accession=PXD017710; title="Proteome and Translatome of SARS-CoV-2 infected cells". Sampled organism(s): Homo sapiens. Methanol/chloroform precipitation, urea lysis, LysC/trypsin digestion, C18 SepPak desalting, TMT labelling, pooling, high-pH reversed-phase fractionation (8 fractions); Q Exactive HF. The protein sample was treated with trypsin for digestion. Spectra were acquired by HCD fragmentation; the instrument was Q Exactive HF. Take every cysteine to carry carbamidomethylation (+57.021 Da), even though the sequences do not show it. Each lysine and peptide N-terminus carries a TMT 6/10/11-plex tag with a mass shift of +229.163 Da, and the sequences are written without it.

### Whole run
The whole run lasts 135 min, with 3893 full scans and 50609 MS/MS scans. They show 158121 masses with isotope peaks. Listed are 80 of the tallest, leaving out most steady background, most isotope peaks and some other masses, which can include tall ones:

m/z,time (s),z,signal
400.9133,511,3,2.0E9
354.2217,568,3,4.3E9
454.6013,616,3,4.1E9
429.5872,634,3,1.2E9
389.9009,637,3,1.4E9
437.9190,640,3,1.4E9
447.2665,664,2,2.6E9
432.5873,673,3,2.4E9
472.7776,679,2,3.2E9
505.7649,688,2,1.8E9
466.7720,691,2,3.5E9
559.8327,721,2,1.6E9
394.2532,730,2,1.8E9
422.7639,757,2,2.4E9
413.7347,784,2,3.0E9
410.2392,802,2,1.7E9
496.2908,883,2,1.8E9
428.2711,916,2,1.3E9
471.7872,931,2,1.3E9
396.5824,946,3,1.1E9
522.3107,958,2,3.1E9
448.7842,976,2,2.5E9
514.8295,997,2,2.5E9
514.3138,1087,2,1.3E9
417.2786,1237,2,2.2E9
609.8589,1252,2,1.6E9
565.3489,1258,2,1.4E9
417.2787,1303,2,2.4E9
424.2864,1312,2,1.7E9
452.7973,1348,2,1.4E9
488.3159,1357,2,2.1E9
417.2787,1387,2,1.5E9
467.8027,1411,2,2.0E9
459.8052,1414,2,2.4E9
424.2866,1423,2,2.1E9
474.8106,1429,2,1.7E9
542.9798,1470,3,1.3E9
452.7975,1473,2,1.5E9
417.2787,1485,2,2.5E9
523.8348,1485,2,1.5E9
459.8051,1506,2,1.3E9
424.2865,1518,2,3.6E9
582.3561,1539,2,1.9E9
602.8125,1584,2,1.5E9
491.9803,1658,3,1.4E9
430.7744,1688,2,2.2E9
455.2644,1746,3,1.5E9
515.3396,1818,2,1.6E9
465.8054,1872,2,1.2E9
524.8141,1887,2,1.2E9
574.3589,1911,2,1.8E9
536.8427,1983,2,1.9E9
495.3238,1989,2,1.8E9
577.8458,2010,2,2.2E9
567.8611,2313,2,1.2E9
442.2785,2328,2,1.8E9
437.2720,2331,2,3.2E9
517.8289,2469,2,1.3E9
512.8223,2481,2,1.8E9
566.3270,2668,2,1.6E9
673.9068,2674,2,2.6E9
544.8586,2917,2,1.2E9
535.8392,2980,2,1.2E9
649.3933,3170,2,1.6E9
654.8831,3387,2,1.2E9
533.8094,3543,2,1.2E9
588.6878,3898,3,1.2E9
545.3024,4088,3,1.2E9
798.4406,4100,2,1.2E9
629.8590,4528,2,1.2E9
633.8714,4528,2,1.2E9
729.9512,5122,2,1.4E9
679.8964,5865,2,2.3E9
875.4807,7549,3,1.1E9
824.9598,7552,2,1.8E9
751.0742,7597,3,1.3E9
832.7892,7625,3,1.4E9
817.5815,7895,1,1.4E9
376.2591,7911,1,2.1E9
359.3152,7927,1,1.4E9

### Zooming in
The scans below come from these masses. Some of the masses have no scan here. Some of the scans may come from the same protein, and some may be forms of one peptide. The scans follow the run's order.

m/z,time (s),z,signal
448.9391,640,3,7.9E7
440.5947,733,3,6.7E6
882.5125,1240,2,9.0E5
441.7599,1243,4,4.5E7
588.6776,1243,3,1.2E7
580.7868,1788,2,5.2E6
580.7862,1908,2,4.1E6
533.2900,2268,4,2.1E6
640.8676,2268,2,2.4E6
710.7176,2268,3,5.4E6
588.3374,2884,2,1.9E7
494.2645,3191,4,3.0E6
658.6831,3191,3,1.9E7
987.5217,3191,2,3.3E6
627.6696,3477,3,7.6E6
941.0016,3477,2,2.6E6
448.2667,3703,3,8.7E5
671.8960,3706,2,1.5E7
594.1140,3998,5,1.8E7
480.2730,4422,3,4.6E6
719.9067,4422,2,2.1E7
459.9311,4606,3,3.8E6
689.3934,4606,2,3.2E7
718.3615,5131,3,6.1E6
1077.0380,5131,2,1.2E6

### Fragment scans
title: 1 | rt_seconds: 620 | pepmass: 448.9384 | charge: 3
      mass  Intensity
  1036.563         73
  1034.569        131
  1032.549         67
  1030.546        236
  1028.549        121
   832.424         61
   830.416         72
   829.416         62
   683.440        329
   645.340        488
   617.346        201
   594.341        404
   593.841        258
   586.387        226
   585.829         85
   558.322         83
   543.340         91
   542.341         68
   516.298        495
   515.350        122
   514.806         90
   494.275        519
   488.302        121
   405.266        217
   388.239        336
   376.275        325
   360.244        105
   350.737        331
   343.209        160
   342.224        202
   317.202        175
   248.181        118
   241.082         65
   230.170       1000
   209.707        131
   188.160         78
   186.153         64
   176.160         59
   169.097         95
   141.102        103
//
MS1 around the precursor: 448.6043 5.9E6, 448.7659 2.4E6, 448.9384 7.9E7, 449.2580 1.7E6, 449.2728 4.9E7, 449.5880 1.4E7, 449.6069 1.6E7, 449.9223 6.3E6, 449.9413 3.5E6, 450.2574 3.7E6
Peaks accounted for: 141.10 (internal PA-CO), 169.10 (internal PA), 230.17 (intact tag), 317.20 (b1), 342.22 (y4-NH3^2), 350.74 (y4^2), 360.24 (a2), 376.28 (y1), 388.24 (b2), 488.30 (a3), 514.81 (y7^2), 515.35 (y2-NH3), 516.30 (b3), 586.39 (y3-NH3), 617.35 (a4), 645.34 (b4), 683.44 (y4-NH3)
Rank 1: SAQEPARK
ID confidence: 98%

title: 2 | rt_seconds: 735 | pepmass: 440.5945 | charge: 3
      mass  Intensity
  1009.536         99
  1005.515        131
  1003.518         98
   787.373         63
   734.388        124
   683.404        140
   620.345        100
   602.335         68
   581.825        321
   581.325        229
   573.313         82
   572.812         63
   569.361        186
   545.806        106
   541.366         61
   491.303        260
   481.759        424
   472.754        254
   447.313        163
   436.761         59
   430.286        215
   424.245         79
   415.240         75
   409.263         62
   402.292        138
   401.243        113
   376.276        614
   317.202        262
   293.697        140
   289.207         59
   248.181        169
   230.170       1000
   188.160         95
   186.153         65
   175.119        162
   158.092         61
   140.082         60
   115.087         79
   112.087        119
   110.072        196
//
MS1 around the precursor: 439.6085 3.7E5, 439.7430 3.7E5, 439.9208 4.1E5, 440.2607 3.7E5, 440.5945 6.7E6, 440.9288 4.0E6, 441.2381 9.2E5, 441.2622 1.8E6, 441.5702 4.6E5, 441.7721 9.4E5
Peaks accounted for: 112.09 (imm(R-NH3)), 230.17 (intact tag), 289.21 (a1), 293.70 (b3^2), 317.20 (b1), 376.28 (y1), 402.29 (a2), 415.24 (b5^2), 430.29 (b2), 472.75 (b6^2), 491.30 (y2), 569.36 (b3-NH3), 602.34 (y3-H2O), 620.35 (y3), 683.40 (b4-NH3), 734.39 (y4)
Rank 1: SIRNEDK
ID confidence: 95%

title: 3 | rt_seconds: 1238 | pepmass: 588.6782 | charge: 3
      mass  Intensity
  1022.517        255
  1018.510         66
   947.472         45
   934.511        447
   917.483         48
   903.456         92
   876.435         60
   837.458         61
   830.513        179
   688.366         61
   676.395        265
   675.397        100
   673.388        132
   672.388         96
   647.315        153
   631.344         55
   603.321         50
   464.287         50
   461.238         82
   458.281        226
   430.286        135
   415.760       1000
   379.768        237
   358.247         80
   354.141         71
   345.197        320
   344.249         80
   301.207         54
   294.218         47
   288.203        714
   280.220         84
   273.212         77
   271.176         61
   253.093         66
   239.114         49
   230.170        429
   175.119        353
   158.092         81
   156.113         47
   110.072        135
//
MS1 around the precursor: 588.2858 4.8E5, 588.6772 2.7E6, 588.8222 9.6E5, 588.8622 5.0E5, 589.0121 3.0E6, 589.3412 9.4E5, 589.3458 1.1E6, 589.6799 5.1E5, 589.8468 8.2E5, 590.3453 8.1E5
Peaks accounted for: 110.07 (imm(H)), 158.09 (y1-NH3), 175.12 (y1), 230.17 (intact tag), 239.11 (internal TH), 253.09 (internal HD), 271.18 (y2-NH3), 288.20 (y2), 294.22 (b1^2), 354.14 (internal THD), 358.25 (b2^2), 415.76 (b3^2), 464.29 (b4^2), 647.32 (internal PPVTHD), 830.51 (b3), 837.46 (y7), 917.48 (y8-NH3), 934.51 (y8)
Rank 1: KQDPPVTHDLR
ID confidence: 99%

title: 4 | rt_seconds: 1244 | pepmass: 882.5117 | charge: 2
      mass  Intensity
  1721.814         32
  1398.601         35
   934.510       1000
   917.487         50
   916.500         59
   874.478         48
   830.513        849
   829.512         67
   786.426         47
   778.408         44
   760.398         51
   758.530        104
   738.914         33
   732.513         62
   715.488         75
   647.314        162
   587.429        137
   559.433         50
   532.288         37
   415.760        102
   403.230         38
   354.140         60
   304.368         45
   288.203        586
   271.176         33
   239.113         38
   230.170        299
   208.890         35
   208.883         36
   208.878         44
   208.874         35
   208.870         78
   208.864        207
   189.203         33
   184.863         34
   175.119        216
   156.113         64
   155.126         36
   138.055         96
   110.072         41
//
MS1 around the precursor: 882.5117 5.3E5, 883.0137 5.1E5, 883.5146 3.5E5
The same neutral mass as scan 3, at another charge and at about the same time. Recurring here: that scan's b3, y1, y2 and y8.
Peaks accounted for: 110.07 (imm(H)), 175.12 (y1), 230.17 (intact tag), 239.11 (internal TH), 271.18 (y2-NH3), 288.20 (y2), 354.14 (internal THD), 403.23 (y3), 532.29 (internal PPVTH), 559.43 (a1), 587.43 (b1), 647.31 (internal PPVTHD), 715.49 (b2), 738.91 (b9^2), 830.51 (b3), 916.50 (y8-H2O), 917.49 (y8-NH3), 934.51 (y8)
Rank 1: KQDPPVTHDLR
ID confidence: 99%

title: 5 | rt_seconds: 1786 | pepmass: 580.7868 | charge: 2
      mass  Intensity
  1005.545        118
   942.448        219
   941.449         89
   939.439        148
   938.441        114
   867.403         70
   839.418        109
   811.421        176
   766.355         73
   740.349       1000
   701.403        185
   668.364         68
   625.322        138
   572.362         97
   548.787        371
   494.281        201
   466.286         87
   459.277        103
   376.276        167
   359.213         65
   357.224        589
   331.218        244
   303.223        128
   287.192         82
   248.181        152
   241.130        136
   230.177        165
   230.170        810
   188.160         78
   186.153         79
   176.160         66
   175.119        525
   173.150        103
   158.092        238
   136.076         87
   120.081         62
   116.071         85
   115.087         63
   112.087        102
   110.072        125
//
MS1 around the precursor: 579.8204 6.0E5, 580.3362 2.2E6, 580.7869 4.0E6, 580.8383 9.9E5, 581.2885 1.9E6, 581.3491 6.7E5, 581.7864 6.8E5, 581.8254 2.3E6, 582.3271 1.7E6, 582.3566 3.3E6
Peaks accounted for: 112.09 (imm(R-NH3)), 136.08 (imm(Y)), 158.09 (y1-NH3), 175.12 (y1), 230.17 (intact tag), 303.22 (a1), 331.22 (b1), 357.22 (y3-CH4SO), 466.29 (a2), 494.28 (b2), 548.79 (parent-CH4SO^2), 625.32 (b3), 740.35 (b4), 766.36 (y6-CH4SO), 811.42 (a5), 839.42 (b5)
Rank 1: TYMDVM[Oxidation]R
ID confidence: 99%

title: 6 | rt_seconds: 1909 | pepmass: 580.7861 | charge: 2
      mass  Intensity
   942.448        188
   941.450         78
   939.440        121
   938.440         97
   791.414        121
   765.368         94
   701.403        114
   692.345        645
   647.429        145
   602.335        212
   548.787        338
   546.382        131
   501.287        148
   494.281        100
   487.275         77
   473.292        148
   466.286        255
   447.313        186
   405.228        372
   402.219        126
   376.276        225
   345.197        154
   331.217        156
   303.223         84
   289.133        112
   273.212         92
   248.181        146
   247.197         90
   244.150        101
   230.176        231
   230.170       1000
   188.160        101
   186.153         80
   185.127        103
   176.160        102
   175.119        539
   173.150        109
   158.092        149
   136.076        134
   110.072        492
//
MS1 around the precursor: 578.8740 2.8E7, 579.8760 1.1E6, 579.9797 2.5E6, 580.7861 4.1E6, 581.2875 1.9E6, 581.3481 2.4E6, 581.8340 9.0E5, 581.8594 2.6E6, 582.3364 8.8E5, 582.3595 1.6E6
Same precursor as scan 5, but 2 min later. A modification may sit on another residue here, which would move the fragments between the two sites. Shared peaks include that scan's b1, b2 and y1.
Peaks accounted for: 136.08 (imm(Y)), 158.09 (y1-NH3), 175.12 (y1), 230.17 (intact tag), 289.13 (y2-NH3), 303.22 (a1), 331.22 (b1), 405.23 (y3), 466.29 (a2), 494.28 (b2), 548.79 (parent-CH4SO^2), 692.35 (b4-CH4SO), 791.41 (b5-CH4SO)
Rank 1: TYM[Oxidation]DVMR
ID confidence: 95%

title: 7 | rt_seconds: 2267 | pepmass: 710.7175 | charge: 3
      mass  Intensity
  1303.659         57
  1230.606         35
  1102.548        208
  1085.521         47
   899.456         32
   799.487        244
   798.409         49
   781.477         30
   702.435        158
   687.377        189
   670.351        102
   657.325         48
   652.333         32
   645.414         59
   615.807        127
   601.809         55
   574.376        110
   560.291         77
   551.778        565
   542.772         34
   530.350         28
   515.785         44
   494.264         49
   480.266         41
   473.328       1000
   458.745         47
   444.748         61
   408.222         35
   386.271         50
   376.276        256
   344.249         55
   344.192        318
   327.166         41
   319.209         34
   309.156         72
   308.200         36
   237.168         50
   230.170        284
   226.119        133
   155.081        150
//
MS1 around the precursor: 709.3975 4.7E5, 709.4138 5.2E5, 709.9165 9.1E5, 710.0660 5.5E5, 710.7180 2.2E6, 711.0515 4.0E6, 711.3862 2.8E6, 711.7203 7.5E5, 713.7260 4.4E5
Peaks accounted for: 155.08 (internal PG), 226.12 (internal PGA), 230.17 (intact tag), 237.17 (y2^2), 309.16 (internal QTP-H2O), 327.17 (internal QTP), 344.19 (b3^2), 376.28 (y1), 386.27 (b1), 408.22 (b4^2), 458.75 (b5^2), 473.33 (y2), 494.26 (b6^2), 542.77 (b7-H2O^2), 551.78 (b7^2), 574.38 (y3), 615.81 (b8^2), 645.41 (y4), 657.33 (b9-H2O^2), 670.35 (b3-NH3), 687.38 (b3), 702.44 (y5), 781.48 (y6-H2O), 798.41 (b4-NH3), 799.49 (y6), 899.46 (b5-NH3), 1085.52 (b7-NH3), 1102.55 (b7), 1230.61 (b8)
Rank 1: RWDQTADQTPGATPK
ID confidence: 99%

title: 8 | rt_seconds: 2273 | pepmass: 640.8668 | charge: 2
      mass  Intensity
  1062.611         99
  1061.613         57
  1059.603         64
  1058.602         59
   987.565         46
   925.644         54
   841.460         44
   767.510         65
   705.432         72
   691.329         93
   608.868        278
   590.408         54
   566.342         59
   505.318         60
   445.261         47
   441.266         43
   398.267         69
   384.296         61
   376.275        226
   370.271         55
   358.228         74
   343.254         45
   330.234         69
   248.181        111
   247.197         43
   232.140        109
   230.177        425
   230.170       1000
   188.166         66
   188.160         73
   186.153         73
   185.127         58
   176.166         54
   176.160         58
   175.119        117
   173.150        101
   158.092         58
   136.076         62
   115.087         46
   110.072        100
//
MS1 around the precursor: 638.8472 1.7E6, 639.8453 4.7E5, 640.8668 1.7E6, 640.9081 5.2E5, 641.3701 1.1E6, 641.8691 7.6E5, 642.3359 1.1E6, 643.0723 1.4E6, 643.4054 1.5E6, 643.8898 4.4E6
Peaks accounted for: 230.17 (intact tag), 376.28 (y1), 445.26 (b2), 590.41 (y3), 691.33 (b4), 705.43 (y4)
Rank 1: SQMDTLK
ID confidence: 90%

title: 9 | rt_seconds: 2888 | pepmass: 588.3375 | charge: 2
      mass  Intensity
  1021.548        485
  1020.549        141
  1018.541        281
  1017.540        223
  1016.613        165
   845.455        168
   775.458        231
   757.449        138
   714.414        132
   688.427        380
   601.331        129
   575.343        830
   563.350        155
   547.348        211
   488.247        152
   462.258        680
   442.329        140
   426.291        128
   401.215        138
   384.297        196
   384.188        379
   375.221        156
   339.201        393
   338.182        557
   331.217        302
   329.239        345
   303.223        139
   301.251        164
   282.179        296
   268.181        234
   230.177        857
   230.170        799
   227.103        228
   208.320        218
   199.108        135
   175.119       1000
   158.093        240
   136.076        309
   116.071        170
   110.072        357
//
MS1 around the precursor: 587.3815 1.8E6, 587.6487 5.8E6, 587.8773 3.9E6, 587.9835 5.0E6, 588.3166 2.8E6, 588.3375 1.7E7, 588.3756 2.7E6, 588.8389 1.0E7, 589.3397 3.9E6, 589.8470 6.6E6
Peaks accounted for: 158.09 (y1-NH3), 175.12 (y1), 199.11 (internal PE-CO), 227.10 (internal PE), 230.17 (intact tag), 303.22 (a1), 331.22 (b1), 384.19 (y3-NH3), 401.22 (y3), 462.26 (b2), 488.25 (y4), 547.35 (a3), 575.34 (b3), 601.33 (y5), 688.43 (b4), 714.41 (y6), 757.45 (b5-H2O), 775.46 (b5), 845.46 (y7)
Rank 1: TMIISPER
ID confidence: 99%

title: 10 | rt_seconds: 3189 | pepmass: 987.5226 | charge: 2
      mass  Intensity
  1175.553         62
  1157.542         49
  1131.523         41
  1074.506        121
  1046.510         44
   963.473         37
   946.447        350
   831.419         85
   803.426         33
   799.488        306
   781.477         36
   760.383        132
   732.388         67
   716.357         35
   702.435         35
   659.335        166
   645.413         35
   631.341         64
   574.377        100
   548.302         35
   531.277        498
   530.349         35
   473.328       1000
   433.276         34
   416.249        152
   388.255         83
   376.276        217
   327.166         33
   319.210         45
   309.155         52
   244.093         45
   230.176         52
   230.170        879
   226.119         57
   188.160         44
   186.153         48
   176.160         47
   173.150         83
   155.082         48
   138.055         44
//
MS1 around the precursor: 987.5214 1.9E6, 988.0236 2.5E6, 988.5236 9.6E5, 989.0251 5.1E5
Against scan 7, this peptide measures about 156.10 Da lighter. Recurring here: that scan's y1, y2, y3, y4, y5 and y6. Shifted by that mass: that scan's b3 to 531.28 (b2 here), b7 to 946.45 (b6 here), b8 to 1074.51 (b7 here).
Peaks accounted for: 155.08 (internal PG), 226.12 (internal PGA), 230.17 (intact tag), 244.09 (internal DQ), 309.16 (internal QTP-H2O), 327.17 (internal QTP), 376.28 (y1), 388.26 (a1), 416.25 (b1), 473.33 (y2), 531.28 (b2), 574.38 (y3), 631.34 (a3), 645.41 (y4), 659.34 (b3), 702.44 (y5), 732.39 (a4), 760.38 (b4), 781.48 (y6-H2O), 799.49 (y6), 803.43 (a5), 831.42 (b5), 946.45 (b6), 1046.51 (a7), 1074.51 (b7), 1157.54 (b8-H2O), 1175.55 (b8)
Rank 1: WDQTADQTPGATPK
ID confidence: 99%

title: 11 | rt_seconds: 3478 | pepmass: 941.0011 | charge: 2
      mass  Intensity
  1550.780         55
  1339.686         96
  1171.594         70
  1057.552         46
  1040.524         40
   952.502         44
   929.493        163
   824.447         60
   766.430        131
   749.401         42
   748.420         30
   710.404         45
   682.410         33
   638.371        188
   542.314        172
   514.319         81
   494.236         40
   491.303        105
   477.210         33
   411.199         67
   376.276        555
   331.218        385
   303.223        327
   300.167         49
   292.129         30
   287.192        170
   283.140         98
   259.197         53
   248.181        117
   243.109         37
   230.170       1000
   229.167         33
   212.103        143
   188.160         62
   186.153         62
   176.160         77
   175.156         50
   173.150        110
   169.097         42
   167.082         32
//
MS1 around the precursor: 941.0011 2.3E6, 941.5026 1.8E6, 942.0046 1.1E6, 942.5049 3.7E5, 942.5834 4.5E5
Peaks accounted for: 169.10 (internal PA), 212.10 (internal PN), 230.17 (intact tag), 243.11 (internal NQ), 283.14 (internal NPA), 292.13 (internal QY), 303.22 (a1), 331.22 (b1), 376.28 (y1), 411.20 (internal PANQ), 477.21 (internal ANQY), 491.30 (y2), 494.24 (internal PNPAN), 514.32 (a3), 542.31 (b3), 638.37 (y3), 682.41 (a5), 710.40 (b5), 748.42 (y4-H2O), 749.40 (y4-NH3), 766.43 (y4), 824.45 (b6), 929.49 (y5), 952.50 (b7), 1040.52 (y6-NH3), 1057.55 (y6), 1171.59 (y7), 1339.69 (y9), 1550.78 (y11)
Rank 1: TPNPANQYQFDK
ID confidence: 99%

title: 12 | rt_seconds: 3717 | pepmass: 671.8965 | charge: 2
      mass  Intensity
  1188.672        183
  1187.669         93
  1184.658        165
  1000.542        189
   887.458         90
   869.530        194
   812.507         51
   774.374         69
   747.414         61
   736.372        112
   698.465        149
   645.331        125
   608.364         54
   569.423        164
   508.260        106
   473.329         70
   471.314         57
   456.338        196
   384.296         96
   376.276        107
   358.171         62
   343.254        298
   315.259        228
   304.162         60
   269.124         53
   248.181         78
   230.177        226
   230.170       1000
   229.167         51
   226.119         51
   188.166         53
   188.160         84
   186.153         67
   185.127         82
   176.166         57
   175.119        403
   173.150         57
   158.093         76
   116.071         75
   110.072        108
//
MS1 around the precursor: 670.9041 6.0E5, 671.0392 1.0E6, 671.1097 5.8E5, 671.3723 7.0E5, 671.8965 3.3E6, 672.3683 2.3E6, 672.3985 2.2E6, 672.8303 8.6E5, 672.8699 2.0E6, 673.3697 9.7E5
Peaks accounted for: 158.09 (y1-NH3), 175.12 (y1), 230.17 (intact tag), 304.16 (y2), 315.26 (a1), 343.25 (b1), 358.17 (y3-NH3), 456.34 (b2), 569.42 (b3), 645.33 (y6), 698.47 (b4), 774.37 (y7), 812.51 (b5), 869.53 (b6), 887.46 (y8), 1000.54 (y9)
Rank 1: ILIENGVAER
ID confidence: 99%

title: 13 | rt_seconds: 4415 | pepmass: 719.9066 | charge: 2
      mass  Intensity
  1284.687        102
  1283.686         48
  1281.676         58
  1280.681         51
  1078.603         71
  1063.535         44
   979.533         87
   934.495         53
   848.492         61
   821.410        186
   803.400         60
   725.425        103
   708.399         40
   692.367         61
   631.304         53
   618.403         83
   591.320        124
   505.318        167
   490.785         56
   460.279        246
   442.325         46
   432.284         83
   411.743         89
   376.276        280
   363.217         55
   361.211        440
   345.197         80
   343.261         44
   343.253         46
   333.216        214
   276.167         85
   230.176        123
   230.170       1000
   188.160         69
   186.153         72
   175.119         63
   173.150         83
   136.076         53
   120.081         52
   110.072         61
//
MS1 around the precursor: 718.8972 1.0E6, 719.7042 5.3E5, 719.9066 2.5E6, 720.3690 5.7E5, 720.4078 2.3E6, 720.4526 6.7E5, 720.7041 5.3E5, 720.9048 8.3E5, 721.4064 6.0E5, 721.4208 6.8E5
Peaks accounted for: 230.17 (intact tag), 333.22 (a1), 361.21 (b1), 376.28 (y1), 432.28 (a2), 460.28 (b2), 505.32 (y2), 591.32 (b3), 618.40 (y3), 803.40 (b5-H2O), 821.41 (b5), 848.49 (y5), 934.50 (b6), 979.53 (y6), 1063.54 (b7), 1078.60 (y7)
Rank 1: MVMETIEK
ID confidence: 98%

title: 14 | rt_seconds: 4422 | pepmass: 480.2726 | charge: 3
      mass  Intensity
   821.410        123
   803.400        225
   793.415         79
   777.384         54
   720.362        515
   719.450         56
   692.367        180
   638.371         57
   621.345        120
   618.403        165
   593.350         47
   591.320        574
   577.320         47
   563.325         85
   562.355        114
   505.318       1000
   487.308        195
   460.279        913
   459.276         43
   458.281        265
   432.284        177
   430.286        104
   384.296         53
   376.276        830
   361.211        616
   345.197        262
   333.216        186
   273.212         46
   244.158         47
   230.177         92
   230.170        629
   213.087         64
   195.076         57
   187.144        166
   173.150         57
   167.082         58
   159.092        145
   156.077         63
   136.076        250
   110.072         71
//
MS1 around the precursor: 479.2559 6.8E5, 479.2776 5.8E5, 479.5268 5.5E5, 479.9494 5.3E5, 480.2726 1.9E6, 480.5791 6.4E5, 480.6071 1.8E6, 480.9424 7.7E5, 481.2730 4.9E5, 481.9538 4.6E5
Same neutral mass as scan 13, in a different charge state and at about the same time. The peaks in common include that scan's b1, b2, b3, b5, y1, y2 and y3.
Peaks accounted for: 230.17 (intact tag), 244.16 (y2-H2O^2), 333.22 (a1), 361.21 (b1), 376.28 (y1), 432.28 (a2), 460.28 (b2), 487.31 (y2-H2O), 505.32 (y2), 563.33 (a3), 591.32 (b3), 618.40 (y3), 692.37 (a4), 719.45 (y4), 720.36 (b4), 793.42 (a5), 803.40 (b5-H2O), 821.41 (b5)
Rank 1: MVMETIEK
ID confidence: 99%

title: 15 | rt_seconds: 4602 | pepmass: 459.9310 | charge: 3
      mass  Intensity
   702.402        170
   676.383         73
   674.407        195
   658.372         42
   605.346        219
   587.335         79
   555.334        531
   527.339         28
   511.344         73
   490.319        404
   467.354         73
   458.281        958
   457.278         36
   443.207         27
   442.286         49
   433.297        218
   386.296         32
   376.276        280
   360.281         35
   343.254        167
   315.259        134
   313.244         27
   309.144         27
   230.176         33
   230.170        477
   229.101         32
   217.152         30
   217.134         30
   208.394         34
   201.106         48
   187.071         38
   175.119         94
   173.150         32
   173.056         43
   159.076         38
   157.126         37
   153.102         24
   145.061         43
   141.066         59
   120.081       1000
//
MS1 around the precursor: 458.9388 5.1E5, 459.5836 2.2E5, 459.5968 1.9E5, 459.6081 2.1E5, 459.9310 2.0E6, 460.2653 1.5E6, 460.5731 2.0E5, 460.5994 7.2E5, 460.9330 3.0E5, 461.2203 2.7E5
Peaks accounted for: 120.08 (imm(F)), 145.06 (internal DG-CO), 159.08 (internal AD-CO), 173.06 (internal DG), 187.07 (internal AD), 217.15 (y2^2), 230.17 (intact tag), 315.26 (a1), 343.25 (b1), 376.28 (y1), 433.30 (y2), 458.28 (b2), 490.32 (y3), 527.34 (a3), 555.33 (b3), 587.34 (y4-H2O), 605.35 (y4), 658.37 (y5-H2O), 674.41 (a4), 676.38 (y5), 702.40 (b4)
Rank 1: LDPFADGGK
ID confidence: 99%

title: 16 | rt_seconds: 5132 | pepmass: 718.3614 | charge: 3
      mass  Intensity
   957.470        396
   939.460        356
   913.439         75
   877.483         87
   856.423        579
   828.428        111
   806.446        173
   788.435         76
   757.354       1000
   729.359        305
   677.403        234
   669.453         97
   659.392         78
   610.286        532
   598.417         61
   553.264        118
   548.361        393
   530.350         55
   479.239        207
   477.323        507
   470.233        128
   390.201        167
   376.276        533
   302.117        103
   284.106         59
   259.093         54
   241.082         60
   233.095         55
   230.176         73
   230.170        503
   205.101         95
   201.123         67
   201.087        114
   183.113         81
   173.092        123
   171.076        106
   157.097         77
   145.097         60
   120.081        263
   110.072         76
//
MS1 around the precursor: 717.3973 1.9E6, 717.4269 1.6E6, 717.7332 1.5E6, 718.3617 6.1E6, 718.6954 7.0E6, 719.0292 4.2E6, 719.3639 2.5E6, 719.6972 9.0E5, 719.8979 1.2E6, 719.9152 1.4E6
Peaks accounted for: 120.08 (imm(F)), 145.10 (internal TA-CO), 173.09 (internal TA), 183.11 (internal VT-H2O), 201.09 (internal AE), 201.12 (internal VT), 205.10 (internal TM-CO), 230.17 (intact tag), 233.10 (internal TM), 241.08 (internal EE-H2O), 259.09 (internal EE), 376.28 (y1), 390.20 (b1), 477.32 (y2), 530.35 (y3-H2O), 548.36 (y3), 553.26 (b2), 610.29 (b3), 659.39 (y4-H2O), 677.40 (y4), 729.36 (a4), 757.35 (b4), 788.44 (y5-H2O), 806.45 (y5), 828.43 (a5), 856.42 (b5), 877.48 (y6), 939.46 (b6-H2O), 957.47 (b6)
Rank 1: CYGFVTMSTAEEATK
ID confidence: 99%

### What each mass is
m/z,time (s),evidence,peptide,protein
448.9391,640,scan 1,SAQEPARK,DNAJB1
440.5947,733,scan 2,SIRNEDK,DNAJB1
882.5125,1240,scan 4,KQDPPVTHDLR,DNAJB1
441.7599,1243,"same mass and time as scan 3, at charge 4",KQDPPVTHDLR,DNAJB1
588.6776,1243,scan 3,KQDPPVTHDLR,DNAJB1
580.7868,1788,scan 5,TYMDVM[Oxidation]R,SF3B1
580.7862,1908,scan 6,TYM[Oxidation]DVMR,SF3B1
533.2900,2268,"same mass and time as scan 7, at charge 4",RWDQTADQTPGATPK,SF3B1
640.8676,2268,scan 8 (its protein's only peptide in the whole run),SQMDTLK,SENP2 (rests on one peptide)
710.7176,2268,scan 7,RWDQTADQTPGATPK,SF3B1
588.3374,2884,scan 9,TMIISPER,SF3B1
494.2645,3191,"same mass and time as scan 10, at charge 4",WDQTADQTPGATPK,SF3B1
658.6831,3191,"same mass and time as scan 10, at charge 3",WDQTADQTPGATPK,SF3B1
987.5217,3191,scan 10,WDQTADQTPGATPK,SF3B1
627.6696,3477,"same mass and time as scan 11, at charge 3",TPNPANQYQFDK,THOC5
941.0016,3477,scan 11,TPNPANQYQFDK,THOC5
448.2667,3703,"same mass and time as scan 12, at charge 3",ILIENGVAER,NAT10
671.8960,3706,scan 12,ILIENGVAER,NAT10
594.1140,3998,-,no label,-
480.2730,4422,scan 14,MVMETIEK,SF3B1
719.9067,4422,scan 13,MVMETIEK,SF3B1
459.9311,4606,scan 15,LDPFADGGK,SF3B1
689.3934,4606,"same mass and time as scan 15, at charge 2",LDPFADGGK,SF3B1
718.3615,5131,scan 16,CYGFVTMSTAEEATK,SAFB
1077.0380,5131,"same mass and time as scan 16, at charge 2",CYGFVTMSTAEEATK,SAFB

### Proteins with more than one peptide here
- Scans 1, 2, 3 and 4: 3 peptides of DnaJ homolog subfamily B member 1 (DNAJB1, P25685). These scans cover residues 151-169 and 196-202 of its 340 residues.
- Scans 5, 6, 7, 9, 10, 13, 14 and 15: 6 peptides of Splicing factor 3B subunit 1 (SF3B1, O75533). These scans cover residues 125-141, 151-157, 199-213 and 867-874 of its 1304 residues.